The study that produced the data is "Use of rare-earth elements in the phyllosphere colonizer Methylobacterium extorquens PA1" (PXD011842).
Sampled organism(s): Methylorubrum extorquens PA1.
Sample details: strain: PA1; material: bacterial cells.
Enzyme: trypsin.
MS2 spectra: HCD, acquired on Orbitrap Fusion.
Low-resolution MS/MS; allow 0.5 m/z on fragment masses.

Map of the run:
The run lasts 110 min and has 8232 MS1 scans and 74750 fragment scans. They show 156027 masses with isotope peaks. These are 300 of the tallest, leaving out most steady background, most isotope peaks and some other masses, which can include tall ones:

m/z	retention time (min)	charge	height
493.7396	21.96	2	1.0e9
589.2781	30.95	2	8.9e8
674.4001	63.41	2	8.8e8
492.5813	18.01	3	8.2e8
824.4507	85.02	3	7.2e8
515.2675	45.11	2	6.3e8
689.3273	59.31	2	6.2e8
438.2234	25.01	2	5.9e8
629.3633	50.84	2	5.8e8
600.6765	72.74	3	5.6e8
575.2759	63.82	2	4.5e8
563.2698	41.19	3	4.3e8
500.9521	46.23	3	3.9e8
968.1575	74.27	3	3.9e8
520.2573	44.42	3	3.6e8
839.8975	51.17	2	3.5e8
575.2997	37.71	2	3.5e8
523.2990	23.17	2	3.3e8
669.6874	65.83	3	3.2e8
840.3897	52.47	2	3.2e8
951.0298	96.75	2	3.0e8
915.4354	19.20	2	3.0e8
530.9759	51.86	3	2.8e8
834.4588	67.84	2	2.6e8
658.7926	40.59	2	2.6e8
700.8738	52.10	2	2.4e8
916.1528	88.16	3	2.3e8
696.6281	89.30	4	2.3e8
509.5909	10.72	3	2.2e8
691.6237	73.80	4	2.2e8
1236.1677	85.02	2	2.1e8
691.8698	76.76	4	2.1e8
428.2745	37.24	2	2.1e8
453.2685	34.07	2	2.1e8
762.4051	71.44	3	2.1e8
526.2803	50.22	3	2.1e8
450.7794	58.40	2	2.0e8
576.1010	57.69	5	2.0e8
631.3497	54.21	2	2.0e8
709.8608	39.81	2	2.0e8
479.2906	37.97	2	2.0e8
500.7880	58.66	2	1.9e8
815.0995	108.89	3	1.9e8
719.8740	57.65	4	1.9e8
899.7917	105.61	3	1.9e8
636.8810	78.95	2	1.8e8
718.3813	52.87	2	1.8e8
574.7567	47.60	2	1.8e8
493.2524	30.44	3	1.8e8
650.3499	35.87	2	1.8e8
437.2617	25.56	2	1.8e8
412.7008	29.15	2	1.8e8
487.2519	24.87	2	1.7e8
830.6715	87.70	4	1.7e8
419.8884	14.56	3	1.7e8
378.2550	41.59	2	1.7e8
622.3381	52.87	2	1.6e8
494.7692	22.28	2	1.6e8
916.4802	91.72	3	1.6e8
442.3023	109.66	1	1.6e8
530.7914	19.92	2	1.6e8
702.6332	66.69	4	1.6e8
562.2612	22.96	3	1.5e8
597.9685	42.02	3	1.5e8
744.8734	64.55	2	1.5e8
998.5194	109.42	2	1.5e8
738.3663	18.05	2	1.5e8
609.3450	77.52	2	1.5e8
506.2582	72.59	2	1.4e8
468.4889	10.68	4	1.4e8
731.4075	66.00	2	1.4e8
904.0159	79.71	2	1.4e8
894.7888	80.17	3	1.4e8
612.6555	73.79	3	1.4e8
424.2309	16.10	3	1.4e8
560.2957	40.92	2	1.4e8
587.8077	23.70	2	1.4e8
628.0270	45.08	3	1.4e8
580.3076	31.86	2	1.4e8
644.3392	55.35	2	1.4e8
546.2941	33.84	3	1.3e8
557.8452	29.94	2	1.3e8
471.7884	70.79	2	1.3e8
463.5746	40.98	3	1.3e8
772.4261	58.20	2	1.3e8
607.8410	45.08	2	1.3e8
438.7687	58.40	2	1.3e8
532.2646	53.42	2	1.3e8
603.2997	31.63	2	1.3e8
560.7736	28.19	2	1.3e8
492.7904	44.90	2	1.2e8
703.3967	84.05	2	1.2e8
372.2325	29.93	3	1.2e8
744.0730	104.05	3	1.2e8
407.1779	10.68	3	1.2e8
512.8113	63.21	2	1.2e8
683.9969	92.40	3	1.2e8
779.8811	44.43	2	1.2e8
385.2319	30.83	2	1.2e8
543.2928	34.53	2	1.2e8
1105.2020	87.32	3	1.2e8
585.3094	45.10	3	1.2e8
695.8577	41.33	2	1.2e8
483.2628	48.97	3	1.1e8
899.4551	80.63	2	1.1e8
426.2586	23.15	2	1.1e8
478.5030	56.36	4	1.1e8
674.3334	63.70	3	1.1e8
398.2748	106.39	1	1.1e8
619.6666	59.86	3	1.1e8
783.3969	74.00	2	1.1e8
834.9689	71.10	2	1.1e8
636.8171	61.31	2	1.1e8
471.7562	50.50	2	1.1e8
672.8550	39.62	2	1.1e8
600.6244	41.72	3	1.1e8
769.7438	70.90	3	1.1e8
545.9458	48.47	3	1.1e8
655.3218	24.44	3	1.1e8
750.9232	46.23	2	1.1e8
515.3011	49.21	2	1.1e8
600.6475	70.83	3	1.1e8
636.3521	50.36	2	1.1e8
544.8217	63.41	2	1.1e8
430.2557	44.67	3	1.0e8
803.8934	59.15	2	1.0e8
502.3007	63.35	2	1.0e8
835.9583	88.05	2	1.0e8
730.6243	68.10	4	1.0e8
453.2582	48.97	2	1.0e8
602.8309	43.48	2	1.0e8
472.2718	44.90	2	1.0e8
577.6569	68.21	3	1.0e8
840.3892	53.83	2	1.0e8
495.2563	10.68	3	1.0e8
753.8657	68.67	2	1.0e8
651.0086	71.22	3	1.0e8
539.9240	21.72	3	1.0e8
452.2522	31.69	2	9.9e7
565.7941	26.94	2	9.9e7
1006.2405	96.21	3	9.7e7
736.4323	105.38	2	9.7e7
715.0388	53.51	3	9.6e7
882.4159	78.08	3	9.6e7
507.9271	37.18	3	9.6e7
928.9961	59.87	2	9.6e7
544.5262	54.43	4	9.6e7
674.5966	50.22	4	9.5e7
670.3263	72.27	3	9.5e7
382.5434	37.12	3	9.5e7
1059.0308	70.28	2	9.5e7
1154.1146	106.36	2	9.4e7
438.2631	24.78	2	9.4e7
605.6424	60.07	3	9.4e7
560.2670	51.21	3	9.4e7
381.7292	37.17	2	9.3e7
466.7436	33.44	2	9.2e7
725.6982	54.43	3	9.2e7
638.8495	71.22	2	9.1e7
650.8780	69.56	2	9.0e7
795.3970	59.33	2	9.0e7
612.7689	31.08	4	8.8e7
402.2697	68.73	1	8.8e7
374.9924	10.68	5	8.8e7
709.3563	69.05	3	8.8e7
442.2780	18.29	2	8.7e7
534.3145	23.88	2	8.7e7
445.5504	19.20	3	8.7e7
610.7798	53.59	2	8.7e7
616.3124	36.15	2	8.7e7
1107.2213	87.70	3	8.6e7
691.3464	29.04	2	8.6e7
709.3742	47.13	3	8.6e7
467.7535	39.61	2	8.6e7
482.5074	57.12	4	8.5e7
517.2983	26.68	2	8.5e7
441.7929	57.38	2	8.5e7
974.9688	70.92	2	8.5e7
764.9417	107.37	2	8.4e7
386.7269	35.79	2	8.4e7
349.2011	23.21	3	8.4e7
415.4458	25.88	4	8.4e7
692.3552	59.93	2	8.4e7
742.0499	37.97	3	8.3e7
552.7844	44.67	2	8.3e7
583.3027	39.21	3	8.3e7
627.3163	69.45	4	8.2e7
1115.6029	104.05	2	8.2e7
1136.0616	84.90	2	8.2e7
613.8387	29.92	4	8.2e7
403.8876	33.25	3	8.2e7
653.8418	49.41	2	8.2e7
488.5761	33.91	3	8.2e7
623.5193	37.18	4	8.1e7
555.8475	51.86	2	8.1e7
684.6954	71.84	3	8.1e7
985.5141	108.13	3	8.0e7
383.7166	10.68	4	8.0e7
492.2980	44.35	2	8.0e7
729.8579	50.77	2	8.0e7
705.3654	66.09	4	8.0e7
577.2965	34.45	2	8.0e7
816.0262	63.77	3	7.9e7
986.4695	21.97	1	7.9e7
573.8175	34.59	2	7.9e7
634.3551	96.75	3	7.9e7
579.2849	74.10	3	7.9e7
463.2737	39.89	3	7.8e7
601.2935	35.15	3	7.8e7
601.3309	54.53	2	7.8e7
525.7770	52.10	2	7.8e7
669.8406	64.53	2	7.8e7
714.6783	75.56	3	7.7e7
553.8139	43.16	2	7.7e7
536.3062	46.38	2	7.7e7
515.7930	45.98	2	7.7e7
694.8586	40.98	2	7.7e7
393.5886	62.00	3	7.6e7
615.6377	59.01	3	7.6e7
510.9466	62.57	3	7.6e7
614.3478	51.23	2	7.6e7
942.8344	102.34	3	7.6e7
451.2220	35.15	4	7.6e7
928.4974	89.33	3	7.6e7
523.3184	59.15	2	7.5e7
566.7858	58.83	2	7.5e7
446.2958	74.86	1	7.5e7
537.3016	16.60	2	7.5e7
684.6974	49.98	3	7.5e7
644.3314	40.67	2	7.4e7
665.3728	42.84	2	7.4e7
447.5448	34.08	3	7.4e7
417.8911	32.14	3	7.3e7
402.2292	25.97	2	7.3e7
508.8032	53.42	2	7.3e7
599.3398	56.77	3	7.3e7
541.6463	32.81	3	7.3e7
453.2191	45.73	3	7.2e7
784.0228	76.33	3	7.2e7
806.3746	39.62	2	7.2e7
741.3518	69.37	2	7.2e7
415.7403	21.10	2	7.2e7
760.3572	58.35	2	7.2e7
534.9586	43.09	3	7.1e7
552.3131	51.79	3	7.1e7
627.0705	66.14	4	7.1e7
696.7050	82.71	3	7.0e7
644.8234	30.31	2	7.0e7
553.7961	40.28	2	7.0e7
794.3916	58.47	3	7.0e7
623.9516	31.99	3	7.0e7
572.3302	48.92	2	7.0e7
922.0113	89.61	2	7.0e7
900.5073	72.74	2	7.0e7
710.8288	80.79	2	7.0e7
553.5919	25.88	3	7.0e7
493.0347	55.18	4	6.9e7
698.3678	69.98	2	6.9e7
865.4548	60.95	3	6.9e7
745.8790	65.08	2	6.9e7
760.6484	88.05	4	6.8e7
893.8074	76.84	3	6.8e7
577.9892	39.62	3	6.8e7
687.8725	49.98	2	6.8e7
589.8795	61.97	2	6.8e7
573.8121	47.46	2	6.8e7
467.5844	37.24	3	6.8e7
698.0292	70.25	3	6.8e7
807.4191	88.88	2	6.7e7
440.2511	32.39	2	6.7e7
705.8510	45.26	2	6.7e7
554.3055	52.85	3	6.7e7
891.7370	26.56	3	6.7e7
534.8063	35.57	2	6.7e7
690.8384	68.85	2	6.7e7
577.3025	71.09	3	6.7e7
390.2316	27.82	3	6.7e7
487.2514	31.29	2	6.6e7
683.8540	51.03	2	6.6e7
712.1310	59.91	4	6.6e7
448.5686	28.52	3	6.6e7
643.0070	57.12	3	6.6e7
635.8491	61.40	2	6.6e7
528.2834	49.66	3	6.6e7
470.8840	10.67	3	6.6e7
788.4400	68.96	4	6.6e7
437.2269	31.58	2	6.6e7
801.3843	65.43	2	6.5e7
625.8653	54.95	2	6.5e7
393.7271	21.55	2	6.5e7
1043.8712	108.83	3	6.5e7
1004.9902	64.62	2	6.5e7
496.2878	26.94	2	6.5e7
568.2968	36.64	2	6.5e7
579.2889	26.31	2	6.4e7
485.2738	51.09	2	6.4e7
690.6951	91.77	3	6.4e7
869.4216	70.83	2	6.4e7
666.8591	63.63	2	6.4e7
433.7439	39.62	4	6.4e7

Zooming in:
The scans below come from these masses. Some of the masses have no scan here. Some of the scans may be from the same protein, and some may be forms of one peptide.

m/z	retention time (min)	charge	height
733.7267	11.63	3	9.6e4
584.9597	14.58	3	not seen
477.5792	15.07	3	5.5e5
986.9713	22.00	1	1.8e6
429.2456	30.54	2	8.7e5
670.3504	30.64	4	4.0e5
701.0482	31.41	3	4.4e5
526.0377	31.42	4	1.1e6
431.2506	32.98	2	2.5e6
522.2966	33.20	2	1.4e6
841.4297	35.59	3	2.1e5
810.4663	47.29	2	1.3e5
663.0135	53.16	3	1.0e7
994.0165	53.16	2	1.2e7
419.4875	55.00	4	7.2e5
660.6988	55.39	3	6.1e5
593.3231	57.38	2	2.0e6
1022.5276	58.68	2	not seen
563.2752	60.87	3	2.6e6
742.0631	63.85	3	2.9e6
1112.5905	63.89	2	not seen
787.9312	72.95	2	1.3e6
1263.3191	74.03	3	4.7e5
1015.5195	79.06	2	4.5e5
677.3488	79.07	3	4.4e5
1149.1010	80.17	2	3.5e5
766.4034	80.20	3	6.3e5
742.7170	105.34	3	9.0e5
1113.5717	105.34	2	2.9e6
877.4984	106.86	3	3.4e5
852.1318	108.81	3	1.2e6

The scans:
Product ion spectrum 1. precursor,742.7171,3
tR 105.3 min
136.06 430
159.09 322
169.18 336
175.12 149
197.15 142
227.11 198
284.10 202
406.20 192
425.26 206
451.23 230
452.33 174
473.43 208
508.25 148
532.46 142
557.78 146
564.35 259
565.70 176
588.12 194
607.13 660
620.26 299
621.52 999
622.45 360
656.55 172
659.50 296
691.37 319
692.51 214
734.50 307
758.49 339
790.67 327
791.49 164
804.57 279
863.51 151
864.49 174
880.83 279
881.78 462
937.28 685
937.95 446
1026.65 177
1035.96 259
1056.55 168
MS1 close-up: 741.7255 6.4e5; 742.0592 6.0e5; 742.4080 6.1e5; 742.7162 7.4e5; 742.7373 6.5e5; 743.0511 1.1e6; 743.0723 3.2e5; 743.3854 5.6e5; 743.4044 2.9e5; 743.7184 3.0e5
Ions assigned: 621.52 [y5]; 881.78 [y15++]; 136.06 [immonium Y]; 622.45 [y5 13C]; 169.18 [b2-H2O]; 159.09 [a2]; 691.37 [b6]; 734.50 [y6]; 804.57 [b7]; 564.35 [y4]; 451.23 [y3]; 1026.65 [y8]; 863.51 [y7]; 175.12 [y1]
Plausible peptides:
* SVYDPEIPADIYELGLIYR (prob. 99%)
From: SUF system Fe-S cluster assembly protein (BK022_19175, A0A1S1P2B2, Methylorubrum extorquens)

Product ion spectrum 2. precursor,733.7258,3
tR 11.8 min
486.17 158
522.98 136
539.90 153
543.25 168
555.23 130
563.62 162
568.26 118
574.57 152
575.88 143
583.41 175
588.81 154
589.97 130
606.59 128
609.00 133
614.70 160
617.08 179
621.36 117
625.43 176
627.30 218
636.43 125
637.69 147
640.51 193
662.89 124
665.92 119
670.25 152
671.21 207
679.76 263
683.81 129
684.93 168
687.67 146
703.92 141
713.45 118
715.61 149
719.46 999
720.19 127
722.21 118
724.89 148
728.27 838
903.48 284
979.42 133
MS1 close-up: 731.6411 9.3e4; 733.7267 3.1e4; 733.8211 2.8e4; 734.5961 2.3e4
Ions assigned: none
Plausible peptides: unidentified

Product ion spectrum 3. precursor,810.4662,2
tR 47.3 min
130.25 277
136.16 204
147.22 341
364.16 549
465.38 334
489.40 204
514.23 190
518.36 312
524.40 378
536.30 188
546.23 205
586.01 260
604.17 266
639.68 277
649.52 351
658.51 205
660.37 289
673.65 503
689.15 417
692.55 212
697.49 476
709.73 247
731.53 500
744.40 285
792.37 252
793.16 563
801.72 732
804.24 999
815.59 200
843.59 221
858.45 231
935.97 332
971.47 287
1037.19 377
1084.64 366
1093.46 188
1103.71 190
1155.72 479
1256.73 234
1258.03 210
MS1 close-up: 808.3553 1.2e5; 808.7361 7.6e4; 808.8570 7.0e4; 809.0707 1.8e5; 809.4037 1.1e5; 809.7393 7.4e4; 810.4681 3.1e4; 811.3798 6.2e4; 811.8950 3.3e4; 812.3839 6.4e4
Ions assigned: 801.72 [precursor-H2O++]; 364.16 [b3]; 673.65 [y6]; 1155.72 [y11]; 697.49 [y13++]; 1084.64 [y10]; 649.52 [b6]; 465.38 [b4]; 518.36 [b5-H2O]; 971.47 [y9]; 744.40 [y7]; 1256.73 [y12]; 858.45 [b8-H2O]; 843.59 [y8]; 536.30 [b5]
Plausible peptides:
* LLHTALQVASNPSLR (prob. 99%)
From: Oxidoreductase (TK0001_5602, A0A2N9AY07, Methylorubrum extorquens)

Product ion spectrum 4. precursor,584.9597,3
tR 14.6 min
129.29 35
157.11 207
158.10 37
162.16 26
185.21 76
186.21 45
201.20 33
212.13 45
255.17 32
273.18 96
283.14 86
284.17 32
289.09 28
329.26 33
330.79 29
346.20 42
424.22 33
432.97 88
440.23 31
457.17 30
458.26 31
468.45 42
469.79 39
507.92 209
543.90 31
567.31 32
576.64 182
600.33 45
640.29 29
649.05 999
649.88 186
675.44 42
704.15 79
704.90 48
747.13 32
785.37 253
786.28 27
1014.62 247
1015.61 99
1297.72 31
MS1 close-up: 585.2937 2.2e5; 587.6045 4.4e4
Ions assigned: 649.05 [y15++]; 785.37 [y18++ or y8-H2O]; 1014.62 [y11]; 507.92 [y11++]; 157.11 [a2]; 1015.61 [y11 13C]; 432.97 [y15+++]; 185.21 [b2]; 675.44 [y7]; 329.26 [b4]; 440.23 [b5-NH3]; 457.17 [b5]; 289.09 [y3]
Plausible peptides:
* ALSGQPGGAPGGKGEAERGG (prob. 90%)
From: Cell division protein ZapA (KEC54_13280, A0A1P8QUE3, Methylorubrum extorquens)

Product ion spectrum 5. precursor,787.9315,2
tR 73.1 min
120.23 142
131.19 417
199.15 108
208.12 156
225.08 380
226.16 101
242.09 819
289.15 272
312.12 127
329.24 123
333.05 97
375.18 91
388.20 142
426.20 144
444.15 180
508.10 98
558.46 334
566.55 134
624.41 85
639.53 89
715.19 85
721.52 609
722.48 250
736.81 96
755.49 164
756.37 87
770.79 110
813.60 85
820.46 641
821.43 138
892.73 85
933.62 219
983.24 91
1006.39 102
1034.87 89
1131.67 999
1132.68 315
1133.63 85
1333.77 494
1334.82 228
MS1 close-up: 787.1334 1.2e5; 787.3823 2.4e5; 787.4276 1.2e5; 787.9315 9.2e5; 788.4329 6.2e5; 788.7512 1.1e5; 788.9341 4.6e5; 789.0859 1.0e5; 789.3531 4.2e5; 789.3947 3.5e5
Ions assigned: 1131.67 [y11]; 242.09 [b2]; 820.46 [y8]; 721.52 [y7]; 1333.77 [y13]; 225.08 [b2-NH3]; 558.46 [y6]; 1132.68 [y11 13C]; 289.15 [y3]; 722.48 [y7 13C]; 1334.82 [y13 13C]; 933.62 [y9]; 444.15 [b4]; 755.49 [b7]; 426.20 [b4-H2O]; 388.20 [y4]; 821.43 [y8 13C]; 566.55 [y11++]; 312.12 [b3-NH3]; 329.24 [b3]; 1034.87 [y10]; 756.37 [b7 13C]; 624.41 [b6-H2O]
Plausible peptides:
* LQSDPTIVYGLVGGR (prob. 99%)
From: Endolytic murein transglycosylase (mltG, A0A1P8QKY2, Methylorubrum extorquens)

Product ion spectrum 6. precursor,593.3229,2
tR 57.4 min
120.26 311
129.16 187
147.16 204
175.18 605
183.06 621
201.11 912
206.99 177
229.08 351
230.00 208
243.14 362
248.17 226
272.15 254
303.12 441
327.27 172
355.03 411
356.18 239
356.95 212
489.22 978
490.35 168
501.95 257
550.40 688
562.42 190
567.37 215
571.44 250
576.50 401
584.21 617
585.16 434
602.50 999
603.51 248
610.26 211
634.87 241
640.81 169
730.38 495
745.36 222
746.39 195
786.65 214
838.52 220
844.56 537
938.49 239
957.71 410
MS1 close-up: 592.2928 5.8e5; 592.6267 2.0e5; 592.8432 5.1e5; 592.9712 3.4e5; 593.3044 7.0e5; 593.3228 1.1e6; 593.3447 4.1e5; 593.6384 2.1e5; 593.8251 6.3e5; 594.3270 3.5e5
Ions assigned: 602.50 [y4]; 489.22 [y3]; 201.11 [a2]; 175.18 [y1]; 844.56 [y6]; 730.38 [y5]; 303.12 [y2]; 957.71 [y7]; 229.08 [b2]; 603.51 [y4 13C]; 567.37 [b5-NH3]; 490.35 [y3 13C]
Plausible peptides:
* EVLNQIWQR (prob. 99%)
From: Endolytic murein transglycosylase (mltG, A0A1P8QKY2, Methylorubrum extorquens)

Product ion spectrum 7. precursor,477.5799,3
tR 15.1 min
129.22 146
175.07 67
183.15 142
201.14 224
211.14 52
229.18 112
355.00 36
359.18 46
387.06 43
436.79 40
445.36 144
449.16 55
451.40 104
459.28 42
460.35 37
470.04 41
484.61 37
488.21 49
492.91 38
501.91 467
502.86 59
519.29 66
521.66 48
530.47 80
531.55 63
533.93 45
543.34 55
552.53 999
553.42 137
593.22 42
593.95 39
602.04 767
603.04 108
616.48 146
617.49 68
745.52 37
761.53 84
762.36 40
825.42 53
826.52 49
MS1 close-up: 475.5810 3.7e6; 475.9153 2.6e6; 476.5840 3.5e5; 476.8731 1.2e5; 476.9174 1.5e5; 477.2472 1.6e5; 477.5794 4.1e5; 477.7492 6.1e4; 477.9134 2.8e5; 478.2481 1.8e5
Ions assigned: 552.53 [y10++]; 602.04 [y11++]; 501.91 [y9++]; 201.14 [a2]; 616.48 [y6]; 445.36 [y4-NH3]; 229.18 [b2]; 451.40 [y8++]; 530.47 [b5]; 617.49 [y6 13C]; 175.07 [y1]; 519.29 [y5]; 211.14 [b2-H2O]; 745.52 [y7]
Plausible peptides:
* EVVTTREPGGTER (prob. 99%)
From: Thymidylate kinase (tmk, A0A2N9AKI4, Methylorubrum extorquens)

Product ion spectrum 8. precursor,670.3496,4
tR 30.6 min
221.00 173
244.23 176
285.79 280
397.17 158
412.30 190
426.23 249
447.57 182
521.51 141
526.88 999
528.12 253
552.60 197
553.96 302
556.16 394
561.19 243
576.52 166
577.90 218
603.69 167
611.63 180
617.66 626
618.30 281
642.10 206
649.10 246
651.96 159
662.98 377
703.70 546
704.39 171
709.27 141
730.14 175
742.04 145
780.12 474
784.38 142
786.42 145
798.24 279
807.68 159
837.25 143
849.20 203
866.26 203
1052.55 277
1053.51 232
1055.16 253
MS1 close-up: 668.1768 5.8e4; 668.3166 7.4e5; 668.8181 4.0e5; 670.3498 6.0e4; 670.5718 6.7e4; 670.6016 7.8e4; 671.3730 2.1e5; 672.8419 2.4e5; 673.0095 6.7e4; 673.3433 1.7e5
Ions assigned: 703.70 [y20+++]; 780.12 [b14++]; 285.79 [b4++]; 1055.16 [y20++]; 426.23 [b7++]; 577.90 [y16+++]; 866.26 [y16++]; 412.30 [y7++]; 651.96 [b18+++]; 742.04 [b20+++]
Plausible peptides:
* RRQEPPSPPPASEEPSLPNRPSPR (prob. 90%)
From: Endolytic murein transglycosylase (mltG, A0A1P8QKY2, Methylorubrum extorquens)

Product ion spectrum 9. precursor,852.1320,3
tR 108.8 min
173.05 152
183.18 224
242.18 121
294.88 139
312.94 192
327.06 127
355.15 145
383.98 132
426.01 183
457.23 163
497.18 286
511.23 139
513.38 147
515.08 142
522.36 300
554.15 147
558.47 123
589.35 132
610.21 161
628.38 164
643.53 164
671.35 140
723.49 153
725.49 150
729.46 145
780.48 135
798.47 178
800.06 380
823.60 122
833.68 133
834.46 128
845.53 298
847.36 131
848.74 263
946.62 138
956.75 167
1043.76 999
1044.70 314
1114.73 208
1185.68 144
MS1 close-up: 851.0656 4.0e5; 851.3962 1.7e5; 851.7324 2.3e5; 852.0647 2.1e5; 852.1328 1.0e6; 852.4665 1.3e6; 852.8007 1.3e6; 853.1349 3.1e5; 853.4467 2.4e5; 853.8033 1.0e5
Ions assigned: 1043.76 [y9]; 800.06 [y16++]; 1044.70 [y9 13C]; 522.36 [y9++]; 497.18 [b6-H2O]; 1114.73 [y10]; 798.47 [b9]; 628.38 [b7]; 173.05 [b2]; 355.15 [b4-H2O]; 1185.68 [y11]; 946.62 [y8]; 780.48 [b9-H2O]; 589.35 [y5]; 242.18 [b3-H2O]
Plausible peptides:
* DGSIAALLGASPGASTAAPIMLTVLEK (prob. 90%)
From: Probable malate:quinone oxidoreductase (mqo, A0A2N9AV24, Methylorubrum extorquens)

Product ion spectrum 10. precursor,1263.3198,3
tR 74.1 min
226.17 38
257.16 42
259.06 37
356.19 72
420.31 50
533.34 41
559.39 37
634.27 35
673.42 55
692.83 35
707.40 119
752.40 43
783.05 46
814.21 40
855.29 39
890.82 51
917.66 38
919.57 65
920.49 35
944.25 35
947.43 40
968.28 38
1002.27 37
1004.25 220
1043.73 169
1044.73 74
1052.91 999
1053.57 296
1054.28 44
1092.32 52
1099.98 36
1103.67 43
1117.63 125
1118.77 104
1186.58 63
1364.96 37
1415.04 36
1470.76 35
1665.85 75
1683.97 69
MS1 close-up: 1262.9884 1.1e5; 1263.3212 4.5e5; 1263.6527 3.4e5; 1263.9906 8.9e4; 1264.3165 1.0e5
Ions assigned: 1052.91 [y21++]; 1053.57 [y30-H2O+++]; 1004.25 [y20++]; 1117.63 [y11]; 707.40 [y14++]; 1118.77 [y11 13C]; 1665.85 [b15-H2O]; 356.19 [b3]; 1683.97 [b15]; 919.57 [y9]; 559.39 [y11++]; 920.49 [y9 13C]
Plausible peptides:
* VQQALAYTSEHLQLTPPPQIGTPAQPTPASEMGTVK picked at isotope +1 (prob. 60%)
* other (prob. 40%)
From: Probable malate:quinone oxidoreductase (mqo, A0A2N9AV24, Methylorubrum extorquens), if the peptide is right

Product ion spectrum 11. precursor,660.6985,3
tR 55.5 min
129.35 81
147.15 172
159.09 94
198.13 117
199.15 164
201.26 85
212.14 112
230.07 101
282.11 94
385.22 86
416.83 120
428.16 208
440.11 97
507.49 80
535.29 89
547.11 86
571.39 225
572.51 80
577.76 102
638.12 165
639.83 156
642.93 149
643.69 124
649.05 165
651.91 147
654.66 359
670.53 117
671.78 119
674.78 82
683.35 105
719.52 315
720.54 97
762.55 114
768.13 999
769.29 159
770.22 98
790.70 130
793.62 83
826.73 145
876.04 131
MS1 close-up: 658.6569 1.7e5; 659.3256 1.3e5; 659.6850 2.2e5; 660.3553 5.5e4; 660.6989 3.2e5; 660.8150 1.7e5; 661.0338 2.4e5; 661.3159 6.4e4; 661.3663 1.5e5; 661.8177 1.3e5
Ions assigned: 768.13 [y15++]; 654.66 [precursor-H2O+++]; 719.52 [y14++]; 571.39 [y5]; 428.16 [b4-H2O]; 876.04 [y17++]; 670.53 [y6]; 212.14 [b2-H2O]; 230.07 [b2]; 572.51 [y5 13C]
Plausible peptides:
* QTSEPGPLSADKVVVIPSR (prob. 90%)
From: Endolytic murein transglycosylase (mltG, A0A1P8QKY2, Methylorubrum extorquens)

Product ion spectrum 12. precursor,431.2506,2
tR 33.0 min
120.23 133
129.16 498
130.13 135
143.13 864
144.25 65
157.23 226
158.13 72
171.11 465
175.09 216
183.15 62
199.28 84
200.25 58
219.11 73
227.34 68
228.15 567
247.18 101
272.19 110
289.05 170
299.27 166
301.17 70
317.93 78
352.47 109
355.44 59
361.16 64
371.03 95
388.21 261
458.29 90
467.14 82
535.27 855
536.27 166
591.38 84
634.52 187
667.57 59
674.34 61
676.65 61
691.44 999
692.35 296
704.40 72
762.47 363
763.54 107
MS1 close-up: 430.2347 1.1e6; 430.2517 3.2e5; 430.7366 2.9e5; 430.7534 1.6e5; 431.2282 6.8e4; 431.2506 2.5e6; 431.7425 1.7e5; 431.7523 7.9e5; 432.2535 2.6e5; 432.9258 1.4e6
Ions assigned: 691.44 [y6]; 143.13 [a2]; 535.27 [y4]; 228.15 [b3]; 171.11 [b2]; 762.47 [y7]; 692.35 [y6 13C]; 388.21 [y3]; 175.09 [y1]; 289.05 [y2]; 536.27 [y4 13C]; 272.19 [y2-NH3]; 763.54 [y7 13C]; 317.93 [y5++]; 674.34 [y6-NH3]
Plausible peptides:
* VAGVFVNR (prob. 99%)
From: Endolytic murein transglycosylase (mltG, A0A1P8QKY2, Methylorubrum extorquens)

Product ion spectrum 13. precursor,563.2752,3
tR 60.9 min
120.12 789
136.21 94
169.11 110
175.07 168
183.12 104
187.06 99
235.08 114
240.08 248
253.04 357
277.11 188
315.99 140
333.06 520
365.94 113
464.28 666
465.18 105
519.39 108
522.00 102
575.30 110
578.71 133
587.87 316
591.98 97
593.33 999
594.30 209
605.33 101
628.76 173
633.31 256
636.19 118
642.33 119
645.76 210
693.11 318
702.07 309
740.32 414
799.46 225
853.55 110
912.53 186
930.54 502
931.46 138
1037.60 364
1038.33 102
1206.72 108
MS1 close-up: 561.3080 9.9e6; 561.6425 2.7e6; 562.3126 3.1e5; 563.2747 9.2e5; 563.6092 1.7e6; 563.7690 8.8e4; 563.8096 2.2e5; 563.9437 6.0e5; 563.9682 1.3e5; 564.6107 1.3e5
Ions assigned: 593.33 [y5]; 120.12 [immonium F]; 464.28 [y4]; 333.06 [y3]; 740.32 [y6]; 1037.60 [y9]; 587.87 [y10++]; 702.07 [y12++]; 633.31 [b6-H2O]; 645.76 [y11++]; 594.30 [y5 13C]; 175.07 [y1]; 575.30 [y5-H2O]; 169.11 [b2-H2O]; 853.55 [y7]; 519.39 [y9++]; 465.18 [y4 13C]; 187.06 [b2]
Plausible peptides:
* EGVIDHPSLFEMSAR (prob. 99%)
From: Endolytic murein transglycosylase (mltG, A0A1P8QKY2, Methylorubrum extorquens)

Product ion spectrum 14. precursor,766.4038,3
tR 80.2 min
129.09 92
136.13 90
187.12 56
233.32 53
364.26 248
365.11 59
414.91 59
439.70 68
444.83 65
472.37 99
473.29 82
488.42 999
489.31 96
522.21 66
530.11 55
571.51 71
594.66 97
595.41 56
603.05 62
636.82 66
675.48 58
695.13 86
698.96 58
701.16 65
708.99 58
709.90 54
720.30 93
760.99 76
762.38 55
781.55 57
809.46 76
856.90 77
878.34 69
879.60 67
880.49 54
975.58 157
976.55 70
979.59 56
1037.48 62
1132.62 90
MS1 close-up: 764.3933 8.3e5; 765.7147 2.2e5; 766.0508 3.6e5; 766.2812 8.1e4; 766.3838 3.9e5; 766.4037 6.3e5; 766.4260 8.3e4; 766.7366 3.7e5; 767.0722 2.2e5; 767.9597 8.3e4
Ions assigned: 488.42 [y10++]; 975.58 [y10]; 136.13 [immonium Y]; 976.55 [y10 13C]; 878.34 [y9]; 439.70 [y9++]; 781.55 [y8]
Plausible peptides:
* ATPYNTYVIEGLPPGPIANPGR (prob. 60%)
* other (prob. 40%)
From: Endolytic murein transglycosylase (mltG, A0A1P8QKY2, Methylorubrum extorquens), if the peptide is right

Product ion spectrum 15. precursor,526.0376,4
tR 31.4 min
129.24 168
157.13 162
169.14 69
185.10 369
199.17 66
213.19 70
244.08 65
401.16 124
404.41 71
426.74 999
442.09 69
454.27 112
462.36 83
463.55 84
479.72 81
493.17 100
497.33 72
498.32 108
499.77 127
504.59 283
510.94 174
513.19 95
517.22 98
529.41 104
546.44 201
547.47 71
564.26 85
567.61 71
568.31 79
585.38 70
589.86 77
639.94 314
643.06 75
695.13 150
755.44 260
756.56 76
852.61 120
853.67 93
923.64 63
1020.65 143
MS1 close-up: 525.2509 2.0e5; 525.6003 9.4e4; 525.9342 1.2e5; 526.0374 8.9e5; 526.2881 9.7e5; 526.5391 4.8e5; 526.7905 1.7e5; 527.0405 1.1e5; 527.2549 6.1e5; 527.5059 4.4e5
Ions assigned: 426.74 [y7++]; 185.10 [b2]; 639.94 [y18+++]; 755.44 [y6]; 546.44 [y10++]; 510.94 [y9++]; 157.13 [a2 or y1-H2O]; 695.13 [y13++]; 1020.65 [y9]; 401.16 [y3 or b4]; 852.61 [y7]; 454.27 [b5-H2O]; 529.41 [y4]; 462.36 [y8++]; 589.86 [b12++]; 756.56 [y6 13C]; 585.38 [b6]; 244.08 [a3]; 923.64 [y8]
Plausible peptides:
* SPSEAIKPTVAPAPPEKPER (prob. 99%)
From: Endolytic murein transglycosylase (mltG, A0A1P8QKY2, Methylorubrum extorquens)

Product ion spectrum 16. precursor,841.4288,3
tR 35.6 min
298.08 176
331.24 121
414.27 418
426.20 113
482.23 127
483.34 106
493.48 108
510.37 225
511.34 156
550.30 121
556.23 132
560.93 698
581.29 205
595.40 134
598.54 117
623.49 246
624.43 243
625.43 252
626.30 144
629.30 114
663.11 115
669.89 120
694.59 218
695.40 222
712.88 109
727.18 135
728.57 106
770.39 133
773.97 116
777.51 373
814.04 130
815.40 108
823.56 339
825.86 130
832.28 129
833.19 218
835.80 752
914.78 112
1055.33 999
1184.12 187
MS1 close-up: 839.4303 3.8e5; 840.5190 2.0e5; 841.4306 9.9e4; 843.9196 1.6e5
Ions assigned: 1055.33 [y20++]; 835.80 [precursor-H2O+++]; 560.93 [y10++]; 414.27 [b3]; 823.56 [y7]; 625.43 [y11++]; 695.40 [b6]; 595.40 [y5-NH3]; 914.78 [y17++]
Plausible peptides:
* RQEPPSPPPASEEPSLPNRPSPR (prob. 90%)
From: Endolytic murein transglycosylase (mltG, A0A1P8QKY2, Methylorubrum extorquens)

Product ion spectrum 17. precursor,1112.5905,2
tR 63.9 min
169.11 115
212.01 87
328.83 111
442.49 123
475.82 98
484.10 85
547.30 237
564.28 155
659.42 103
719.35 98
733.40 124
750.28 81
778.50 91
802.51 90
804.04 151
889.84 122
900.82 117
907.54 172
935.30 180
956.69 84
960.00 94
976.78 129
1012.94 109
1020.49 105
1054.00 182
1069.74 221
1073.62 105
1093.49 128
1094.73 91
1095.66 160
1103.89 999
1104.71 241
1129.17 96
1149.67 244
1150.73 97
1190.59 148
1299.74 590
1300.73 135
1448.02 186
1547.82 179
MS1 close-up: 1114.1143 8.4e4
Ions assigned: 1103.89 [precursor-H2O++]; 1299.74 [y12]; 547.30 [b5-NH3]; 935.30 [y17++]; 1547.82 [y14]; 907.54 [b8-H2O]; 564.28 [b5]; 1190.59 [b11-H2O]; 1300.73 [y12 13C]; 1073.62 [y10]; 659.42 [b6-H2O]; 778.50 [b7]; 802.51 [y7]
Plausible peptides:
* QVQHAITFPEGLTSEQIVAR (prob. 90%)
From: Endolytic murein transglycosylase (mltG, A0A1P8QKY2, Methylorubrum extorquens)

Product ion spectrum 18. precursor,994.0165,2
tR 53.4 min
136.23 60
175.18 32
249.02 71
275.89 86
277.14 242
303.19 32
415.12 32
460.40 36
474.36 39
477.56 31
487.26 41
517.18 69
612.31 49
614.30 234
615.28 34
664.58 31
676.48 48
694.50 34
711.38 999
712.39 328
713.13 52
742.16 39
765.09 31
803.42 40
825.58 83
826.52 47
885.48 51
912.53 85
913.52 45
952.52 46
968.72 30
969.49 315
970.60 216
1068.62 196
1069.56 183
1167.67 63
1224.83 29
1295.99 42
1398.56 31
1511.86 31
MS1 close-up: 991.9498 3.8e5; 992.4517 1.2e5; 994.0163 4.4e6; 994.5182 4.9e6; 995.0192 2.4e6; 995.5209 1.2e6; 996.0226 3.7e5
Ions assigned: 711.38 [y7]; 712.39 [y7 13C]; 969.49 [y10]; 277.14 [b2]; 614.30 [y6]; 970.60 [y10 13C]; 1068.62 [y11]; 275.89 [y2]; 912.53 [y9]; 825.58 [y8]; 249.02 [a2]; 517.18 [y5]; 1167.67 [y12]; 826.52 [y8 13C]; 952.52 [y10-NH3]; 913.52 [y9 13C]; 803.42 [b7-NH3]; 694.50 [y7-NH3]; 615.28 [y6 13C]; 175.18 [y1]; 664.58 [a6]
Plausible peptides:
* YLLSNTQVVGSNPPPGSTR (prob. 99%)
From: Hint domain-containing protein (KEC54_23580, A0AAX3WEF3, Methylorubrum extorquens)

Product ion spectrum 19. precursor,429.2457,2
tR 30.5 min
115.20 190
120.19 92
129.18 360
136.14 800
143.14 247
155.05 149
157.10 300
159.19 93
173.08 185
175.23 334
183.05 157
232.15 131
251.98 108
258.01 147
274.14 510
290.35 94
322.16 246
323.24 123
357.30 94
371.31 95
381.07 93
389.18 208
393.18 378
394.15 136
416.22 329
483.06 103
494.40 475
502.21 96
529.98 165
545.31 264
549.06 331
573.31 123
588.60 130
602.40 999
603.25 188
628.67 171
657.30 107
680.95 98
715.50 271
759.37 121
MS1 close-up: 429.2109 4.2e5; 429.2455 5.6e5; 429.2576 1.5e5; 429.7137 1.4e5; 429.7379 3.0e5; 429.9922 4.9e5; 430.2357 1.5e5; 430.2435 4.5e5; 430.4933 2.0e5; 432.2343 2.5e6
Ions assigned: 602.40 [y6]; 175.23 [y1]; 416.22 [y4]; 157.10 [y1-H2O]; 715.50 [y7]; 545.31 [y5]; 143.14 [b2]; 115.20 [a2]; 603.25 [y6 13C]; 232.15 [y2]
Plausible peptides:
* AALGEAIGR (prob. 99%)
From: PAS domain-containing protein (KEC54_18075, A0AAX3WCX0, Methylorubrum extorquens)

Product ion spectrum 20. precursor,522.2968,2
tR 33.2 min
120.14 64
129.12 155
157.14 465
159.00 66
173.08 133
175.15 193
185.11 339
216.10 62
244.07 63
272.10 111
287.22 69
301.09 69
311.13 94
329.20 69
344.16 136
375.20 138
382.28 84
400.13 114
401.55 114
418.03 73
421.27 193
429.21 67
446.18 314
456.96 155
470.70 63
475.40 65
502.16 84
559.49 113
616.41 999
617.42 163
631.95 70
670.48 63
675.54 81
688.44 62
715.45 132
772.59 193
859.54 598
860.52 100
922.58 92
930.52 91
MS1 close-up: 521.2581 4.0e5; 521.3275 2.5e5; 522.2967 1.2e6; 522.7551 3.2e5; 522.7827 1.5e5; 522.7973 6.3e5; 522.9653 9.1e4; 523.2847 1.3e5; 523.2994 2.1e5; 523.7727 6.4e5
Ions assigned: 616.41 [y6]; 859.54 [y9]; 157.14 [a2]; 185.11 [b2]; 446.18 [y4]; 421.27 [y9-H2O++]; 772.59 [y8]; 175.15 [y1]; 617.42 [y6 13C]; 456.96 [y10-H2O++]; 375.20 [y3]; 715.45 [y7]; 559.49 [y5]; 272.10 [b3]; 860.52 [y9 13C]; 311.13 [b4-H2O]; 930.52 [y10]; 287.22 [y2-NH3]; 329.20 [b4]; 301.09 [a4]; 429.21 [y4-NH3]; 244.07 [a3]
Plausible peptides:
* LASGVGIAAER (prob. 99%)
From: Cell division protein ZapA (KEC54_13280, A0A1P8QUE3, Methylorubrum extorquens)

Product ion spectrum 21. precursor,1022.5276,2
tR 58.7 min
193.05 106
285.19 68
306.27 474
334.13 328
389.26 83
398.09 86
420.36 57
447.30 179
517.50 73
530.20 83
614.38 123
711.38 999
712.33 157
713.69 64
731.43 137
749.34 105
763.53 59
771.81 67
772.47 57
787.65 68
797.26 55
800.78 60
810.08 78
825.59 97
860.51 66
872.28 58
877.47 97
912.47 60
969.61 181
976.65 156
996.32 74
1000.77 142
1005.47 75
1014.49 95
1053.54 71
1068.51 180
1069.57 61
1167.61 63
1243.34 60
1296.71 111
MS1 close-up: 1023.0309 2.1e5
Against scan 18, this peptide measures about 57.02 Da heavier. Recurring here: that scan's y5, y6, y7, y8, y10, y11 and y12. Moved by the same mass: scan 18's b2 to 334.13.
Ions assigned: 711.38 [y7]; 306.27 [a2]; 334.13 [b2]; 969.61 [y10]; 1068.51 [y11]; 447.30 [b3]; 712.33 [y7 13C]; 976.65 [b8]; 731.43 [b6-H2O]; 614.38 [y6]; 193.05 [a1]; 749.34 [b6]; 877.47 [b7]; 825.59 [y8]; 1014.49 [precursor-NH3++]; 517.50 [y5]; 860.51 [b7-NH3]; 1167.61 [y12]; 1069.57 [y11 13C]; 420.36 [y4]
Plausible peptides:
* [+57.0215]-YLLSNTQVVGSNPPPGSTR (prob. 75%)
* other (prob. 25%)
From: Hint domain-containing protein (KEC54_23580, A0AAX3WEF3, Methylorubrum extorquens), if the peptide is right

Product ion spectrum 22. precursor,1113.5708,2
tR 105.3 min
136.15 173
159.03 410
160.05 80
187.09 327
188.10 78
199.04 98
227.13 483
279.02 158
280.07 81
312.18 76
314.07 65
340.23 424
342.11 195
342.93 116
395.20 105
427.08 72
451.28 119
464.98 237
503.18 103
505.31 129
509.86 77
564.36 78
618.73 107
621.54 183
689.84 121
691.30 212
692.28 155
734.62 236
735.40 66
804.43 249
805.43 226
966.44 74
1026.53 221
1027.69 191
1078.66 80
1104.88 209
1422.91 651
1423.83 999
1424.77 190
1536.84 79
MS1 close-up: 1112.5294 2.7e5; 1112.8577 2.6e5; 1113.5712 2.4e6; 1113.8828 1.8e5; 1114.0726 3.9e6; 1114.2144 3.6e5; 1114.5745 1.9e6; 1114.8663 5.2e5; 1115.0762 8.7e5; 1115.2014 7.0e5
Same neutral mass as scan 1, in a different charge state and at about the same time. The peaks in common include scan 1's b6, b7, y3, y4, y5, y6 and y8.
Ions assigned: 1422.91 [y12]; 159.03 [a2]; 187.09 [b2]; 804.43 [b7]; 734.62 [y6]; 1026.53 [y8]; 691.30 [b6]; 1104.88 [precursor-H2O++]; 621.54 [y5]; 136.15 [immonium Y]; 451.28 [y3]; 564.36 [y4]
Plausible peptides:
* SVYDPEIPADIYELGLIYR (prob. 99%)
From: SUF system Fe-S cluster assembly protein (BK022_19175, A0A1S1P2B2, Methylorubrum extorquens)

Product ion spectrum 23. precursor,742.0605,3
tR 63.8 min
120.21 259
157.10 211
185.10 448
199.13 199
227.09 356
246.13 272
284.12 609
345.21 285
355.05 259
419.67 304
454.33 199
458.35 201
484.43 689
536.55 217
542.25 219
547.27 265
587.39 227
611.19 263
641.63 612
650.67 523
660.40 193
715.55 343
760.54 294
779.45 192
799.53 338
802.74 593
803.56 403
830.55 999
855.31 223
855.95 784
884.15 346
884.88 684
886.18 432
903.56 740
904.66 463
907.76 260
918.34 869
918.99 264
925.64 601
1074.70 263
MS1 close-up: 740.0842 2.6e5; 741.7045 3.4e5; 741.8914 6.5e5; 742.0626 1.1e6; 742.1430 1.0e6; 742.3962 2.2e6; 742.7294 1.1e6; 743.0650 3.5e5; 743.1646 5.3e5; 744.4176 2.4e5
Ions assigned: 903.56 [y8]; 925.64 [b8]; 802.74 [y7]; 650.67 [y12++]; 904.66 [y8 13C]; 884.15 [b16++]; 715.55 [y6]; 760.54 [b7-H2O]; 345.21 [y3]; 246.13 [y2]; 547.27 [b5-NH3]; 120.21 [immonium F]; 157.10 [y1-H2O]; 458.35 [y4]; 660.40 [b6-NH3]
Plausible peptides:
* QVQHAITFPEGLTSEQIVAR (prob. 90%)
From: Endolytic murein transglycosylase (mltG, A0A1P8QKY2, Methylorubrum extorquens)

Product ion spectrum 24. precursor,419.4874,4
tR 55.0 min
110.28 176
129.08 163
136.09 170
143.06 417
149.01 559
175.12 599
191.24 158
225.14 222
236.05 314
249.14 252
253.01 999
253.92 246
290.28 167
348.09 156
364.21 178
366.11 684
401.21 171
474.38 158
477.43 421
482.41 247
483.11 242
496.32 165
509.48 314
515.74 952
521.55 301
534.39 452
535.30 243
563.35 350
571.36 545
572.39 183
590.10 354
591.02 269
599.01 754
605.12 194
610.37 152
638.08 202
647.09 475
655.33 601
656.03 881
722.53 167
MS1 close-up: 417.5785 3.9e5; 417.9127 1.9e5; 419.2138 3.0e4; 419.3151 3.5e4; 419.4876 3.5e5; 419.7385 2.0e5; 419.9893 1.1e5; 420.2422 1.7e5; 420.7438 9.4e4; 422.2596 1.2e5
Ions assigned: 599.01 [y10++]; 366.11 [b3]; 655.33 [y11++]; 175.12 [y1]; 571.36 [y5]; 534.39 [y9++]; 477.43 [y8++]; 521.55 [y13+++]; 483.11 [y12+++]; 572.39 [y5 13C]; 364.21 [y6++]; 110.28 [immonium H]; 722.53 [b6]; 290.28 [y2]; 474.38 [y4]; 348.09 [b3-H2O]
Plausible peptides:
* IDHIENLIRPALDR (prob. 99%)
From: Thymidylate kinase (tmk, A0A2N9AKI4, Methylorubrum extorquens)

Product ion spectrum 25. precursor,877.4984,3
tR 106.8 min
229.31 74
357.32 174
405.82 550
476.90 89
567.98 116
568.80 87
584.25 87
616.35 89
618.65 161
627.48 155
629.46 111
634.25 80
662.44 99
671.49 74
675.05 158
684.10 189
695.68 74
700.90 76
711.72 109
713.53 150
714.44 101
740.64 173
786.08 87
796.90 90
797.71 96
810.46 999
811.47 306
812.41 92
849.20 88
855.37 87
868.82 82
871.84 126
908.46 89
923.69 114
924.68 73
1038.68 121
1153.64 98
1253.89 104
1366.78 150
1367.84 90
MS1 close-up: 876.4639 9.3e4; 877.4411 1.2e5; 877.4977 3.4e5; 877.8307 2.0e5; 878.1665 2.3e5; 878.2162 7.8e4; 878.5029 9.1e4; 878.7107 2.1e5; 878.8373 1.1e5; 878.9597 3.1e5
Ions assigned: 810.46 [y8]; 405.82 [y8++]; 811.47 [y8 13C]; 684.10 [b12++]; 357.32 [y7++]; 675.05 [b12-H2O++]; 627.48 [b11++]; 713.53 [y7]; 1366.78 [b12]; 871.84 [precursor-H2O+++]; 1038.68 [y10]; 923.69 [y9]; 1253.89 [b11]; 796.90 [y15++ or b14++]; 1367.84 [b12 13C]; 616.35 [y6]; 695.68 [y7-H2O]; 229.31 [y2-NH3]; 671.49 [b6]
Plausible peptides:
* VTLEDLRPDLTLILDLPPEAGLAR (prob. 90%)
From: Thymidylate kinase (tmk, A0A2N9AKI4, Methylorubrum extorquens)

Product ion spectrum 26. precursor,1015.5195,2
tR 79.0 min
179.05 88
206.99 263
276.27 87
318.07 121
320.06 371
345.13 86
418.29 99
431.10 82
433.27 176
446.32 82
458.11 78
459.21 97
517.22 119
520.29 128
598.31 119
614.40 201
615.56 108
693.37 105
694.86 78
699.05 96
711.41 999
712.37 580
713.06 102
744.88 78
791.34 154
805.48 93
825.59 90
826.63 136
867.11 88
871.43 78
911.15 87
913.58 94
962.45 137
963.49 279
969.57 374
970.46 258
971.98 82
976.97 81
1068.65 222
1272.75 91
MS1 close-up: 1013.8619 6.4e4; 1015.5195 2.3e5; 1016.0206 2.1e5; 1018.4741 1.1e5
Against scan 18, this peptide measures about 43.01 Da heavier. Recurring here: scan 18's y2, y5, y6, y7, y8, y10 and y11. Shifted by that mass: that scan's b2 to 320.06.
Ions assigned: 711.41 [y7]; 712.37 [y7 13C]; 969.57 [y10]; 320.06 [b2]; 206.99 [b1]; 970.46 [y10 13C]; 1068.65 [y11]; 614.40 [y6]; 433.27 [b3]; 962.45 [b8]; 520.29 [b4]; 517.22 [y5]; 615.56 [y6 13C]; 693.37 [y7-H2O]; 699.05 [y14++]; 825.59 [y8]; 179.05 [a1]; 276.27 [y2]; 345.13 [y3-H2O]
Plausible peptides:
* [+43.0058]-YLLSNTQVVGSNPPPGSTR (prob. 90%)
From: Hint domain-containing protein (KEC54_23580, A0AAX3WEF3, Methylorubrum extorquens)

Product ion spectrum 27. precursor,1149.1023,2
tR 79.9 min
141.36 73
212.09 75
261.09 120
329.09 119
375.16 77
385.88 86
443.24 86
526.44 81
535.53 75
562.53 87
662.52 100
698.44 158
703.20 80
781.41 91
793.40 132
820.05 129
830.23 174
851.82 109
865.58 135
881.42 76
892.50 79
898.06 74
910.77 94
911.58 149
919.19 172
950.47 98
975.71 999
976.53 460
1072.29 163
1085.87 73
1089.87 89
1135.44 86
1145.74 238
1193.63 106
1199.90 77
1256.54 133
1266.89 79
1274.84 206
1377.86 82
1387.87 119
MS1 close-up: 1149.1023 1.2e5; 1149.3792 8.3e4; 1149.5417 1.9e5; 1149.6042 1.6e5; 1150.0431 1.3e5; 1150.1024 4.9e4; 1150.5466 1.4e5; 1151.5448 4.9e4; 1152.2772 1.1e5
Ions assigned: 975.71 [y10]; 976.53 [y10 13C]; 1145.74 [y12]; 1274.84 [y13]; 793.40 [b7-H2O]; 1387.87 [y14]; 329.09 [y3]; 910.77 [b8]; 781.41 [y8]; 1135.44 [b10-NH3]; 443.24 [y4]; 892.50 [b8-H2O]
Plausible peptides:
* ATPYNTYVIEGLPPGPIANPGR (prob. 90%)
From: Endolytic murein transglycosylase (mltG, A0A1P8QKY2, Methylorubrum extorquens)

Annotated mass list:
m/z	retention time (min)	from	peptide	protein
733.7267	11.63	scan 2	unassigned	-
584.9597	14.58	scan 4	ALSGQPGGAPGGKGEAERGG	Cell division protein ZapA (A0A1P8QUE3)
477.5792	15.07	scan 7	EVVTTREPGGTER	tmk
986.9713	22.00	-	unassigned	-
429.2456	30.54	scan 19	AALGEAIGR	PAS domain-containing protein (A0AAX3WCX0)
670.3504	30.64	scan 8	RRQEPPSPPPASEEPSLPNRPSPR	mltG
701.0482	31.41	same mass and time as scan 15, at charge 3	SPSEAIKPTVAPAPPEKPER	mltG
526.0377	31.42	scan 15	SPSEAIKPTVAPAPPEKPER	mltG
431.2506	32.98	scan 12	VAGVFVNR	mltG
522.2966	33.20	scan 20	LASGVGIAAER	Cell division protein ZapA (A0A1P8QUE3)
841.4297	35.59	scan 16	RQEPPSPPPASEEPSLPNRPSPR	mltG
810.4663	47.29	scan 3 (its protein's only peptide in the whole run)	LLHTALQVASNPSLR	Oxidoreductase (A0A2N9AY07) (rests on one peptide)
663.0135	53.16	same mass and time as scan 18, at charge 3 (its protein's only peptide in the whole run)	YLLSNTQVVGSNPPPGSTR	Hint domain-containing protein (A0AAX3WEF3) (rests on one peptide)
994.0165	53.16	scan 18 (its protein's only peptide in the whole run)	YLLSNTQVVGSNPPPGSTR	Hint domain-containing protein (A0AAX3WEF3) (rests on one peptide)
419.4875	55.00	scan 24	IDHIENLIRPALDR	tmk
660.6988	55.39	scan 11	QTSEPGPLSADKVVVIPSR	mltG
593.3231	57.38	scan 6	EVLNQIWQR	mltG
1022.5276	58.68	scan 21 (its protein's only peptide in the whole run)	[+57.0215]-YLLSNTQVVGSNPPPGSTR (uncertain)	Hint domain-containing protein (A0AAX3WEF3), if the peptide is right (rests on one peptide)
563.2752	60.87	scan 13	EGVIDHPSLFEMSAR	mltG
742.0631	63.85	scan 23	QVQHAITFPEGLTSEQIVAR	mltG
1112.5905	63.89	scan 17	QVQHAITFPEGLTSEQIVAR	mltG
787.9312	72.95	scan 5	LQSDPTIVYGLVGGR	mltG
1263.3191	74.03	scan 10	VQQALAYTSEHLQLTPPPQIGTPAQPTPASEMGTVK picked at isotope +1 (uncertain)	mqo, if the peptide is right
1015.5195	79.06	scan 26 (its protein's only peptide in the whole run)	[+43.0058]-YLLSNTQVVGSNPPPGSTR	Hint domain-containing protein (A0AAX3WEF3) (rests on one peptide)
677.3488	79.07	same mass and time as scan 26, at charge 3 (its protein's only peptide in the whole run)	[+43.0058]-YLLSNTQVVGSNPPPGSTR	Hint domain-containing protein (A0AAX3WEF3) (rests on one peptide)
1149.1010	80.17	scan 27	ATPYNTYVIEGLPPGPIANPGR	mltG
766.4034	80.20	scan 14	ATPYNTYVIEGLPPGPIANPGR (uncertain)	mltG, if the peptide is right
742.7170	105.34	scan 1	SVYDPEIPADIYELGLIYR	SUF system Fe-S cluster assembly protein (A0A1S1P2B2)
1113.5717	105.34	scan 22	SVYDPEIPADIYELGLIYR	SUF system Fe-S cluster assembly protein (A0A1S1P2B2)
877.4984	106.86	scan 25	VTLEDLRPDLTLILDLPPEAGLAR	tmk
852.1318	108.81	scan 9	DGSIAALLGASPGASTAAPIMLTVLEK	mqo

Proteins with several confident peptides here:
- Scans 4 and 20: 2 peptides of Cell division protein ZapA (KEC54_13280, A0A1P8QUE3, Methylorubrum extorquens). These scans cover residues 87-97 and 104-123 of its 123 residues.
- Scans 5, 6, 8, 11, 12, 13, 15, 16, 17, 23 and 27: 10 peptides of Endolytic murein transglycosylase (mltG, A0A1P8QKY2, Methylorubrum extorquens). These scans cover residues 4-47, 80-98, 111-125, 157-176, 222-230, 263-270, 277-291 and 306-327 of its 467 residues. Scan 14 may belong here too.
- Scans 7, 24 and 25: 3 peptides of Thymidylate kinase (tmk, A0A2N9AKI4, Methylorubrum extorquens). These scans cover residues 39-51, 81-94 and 128-151 of its 244 residues.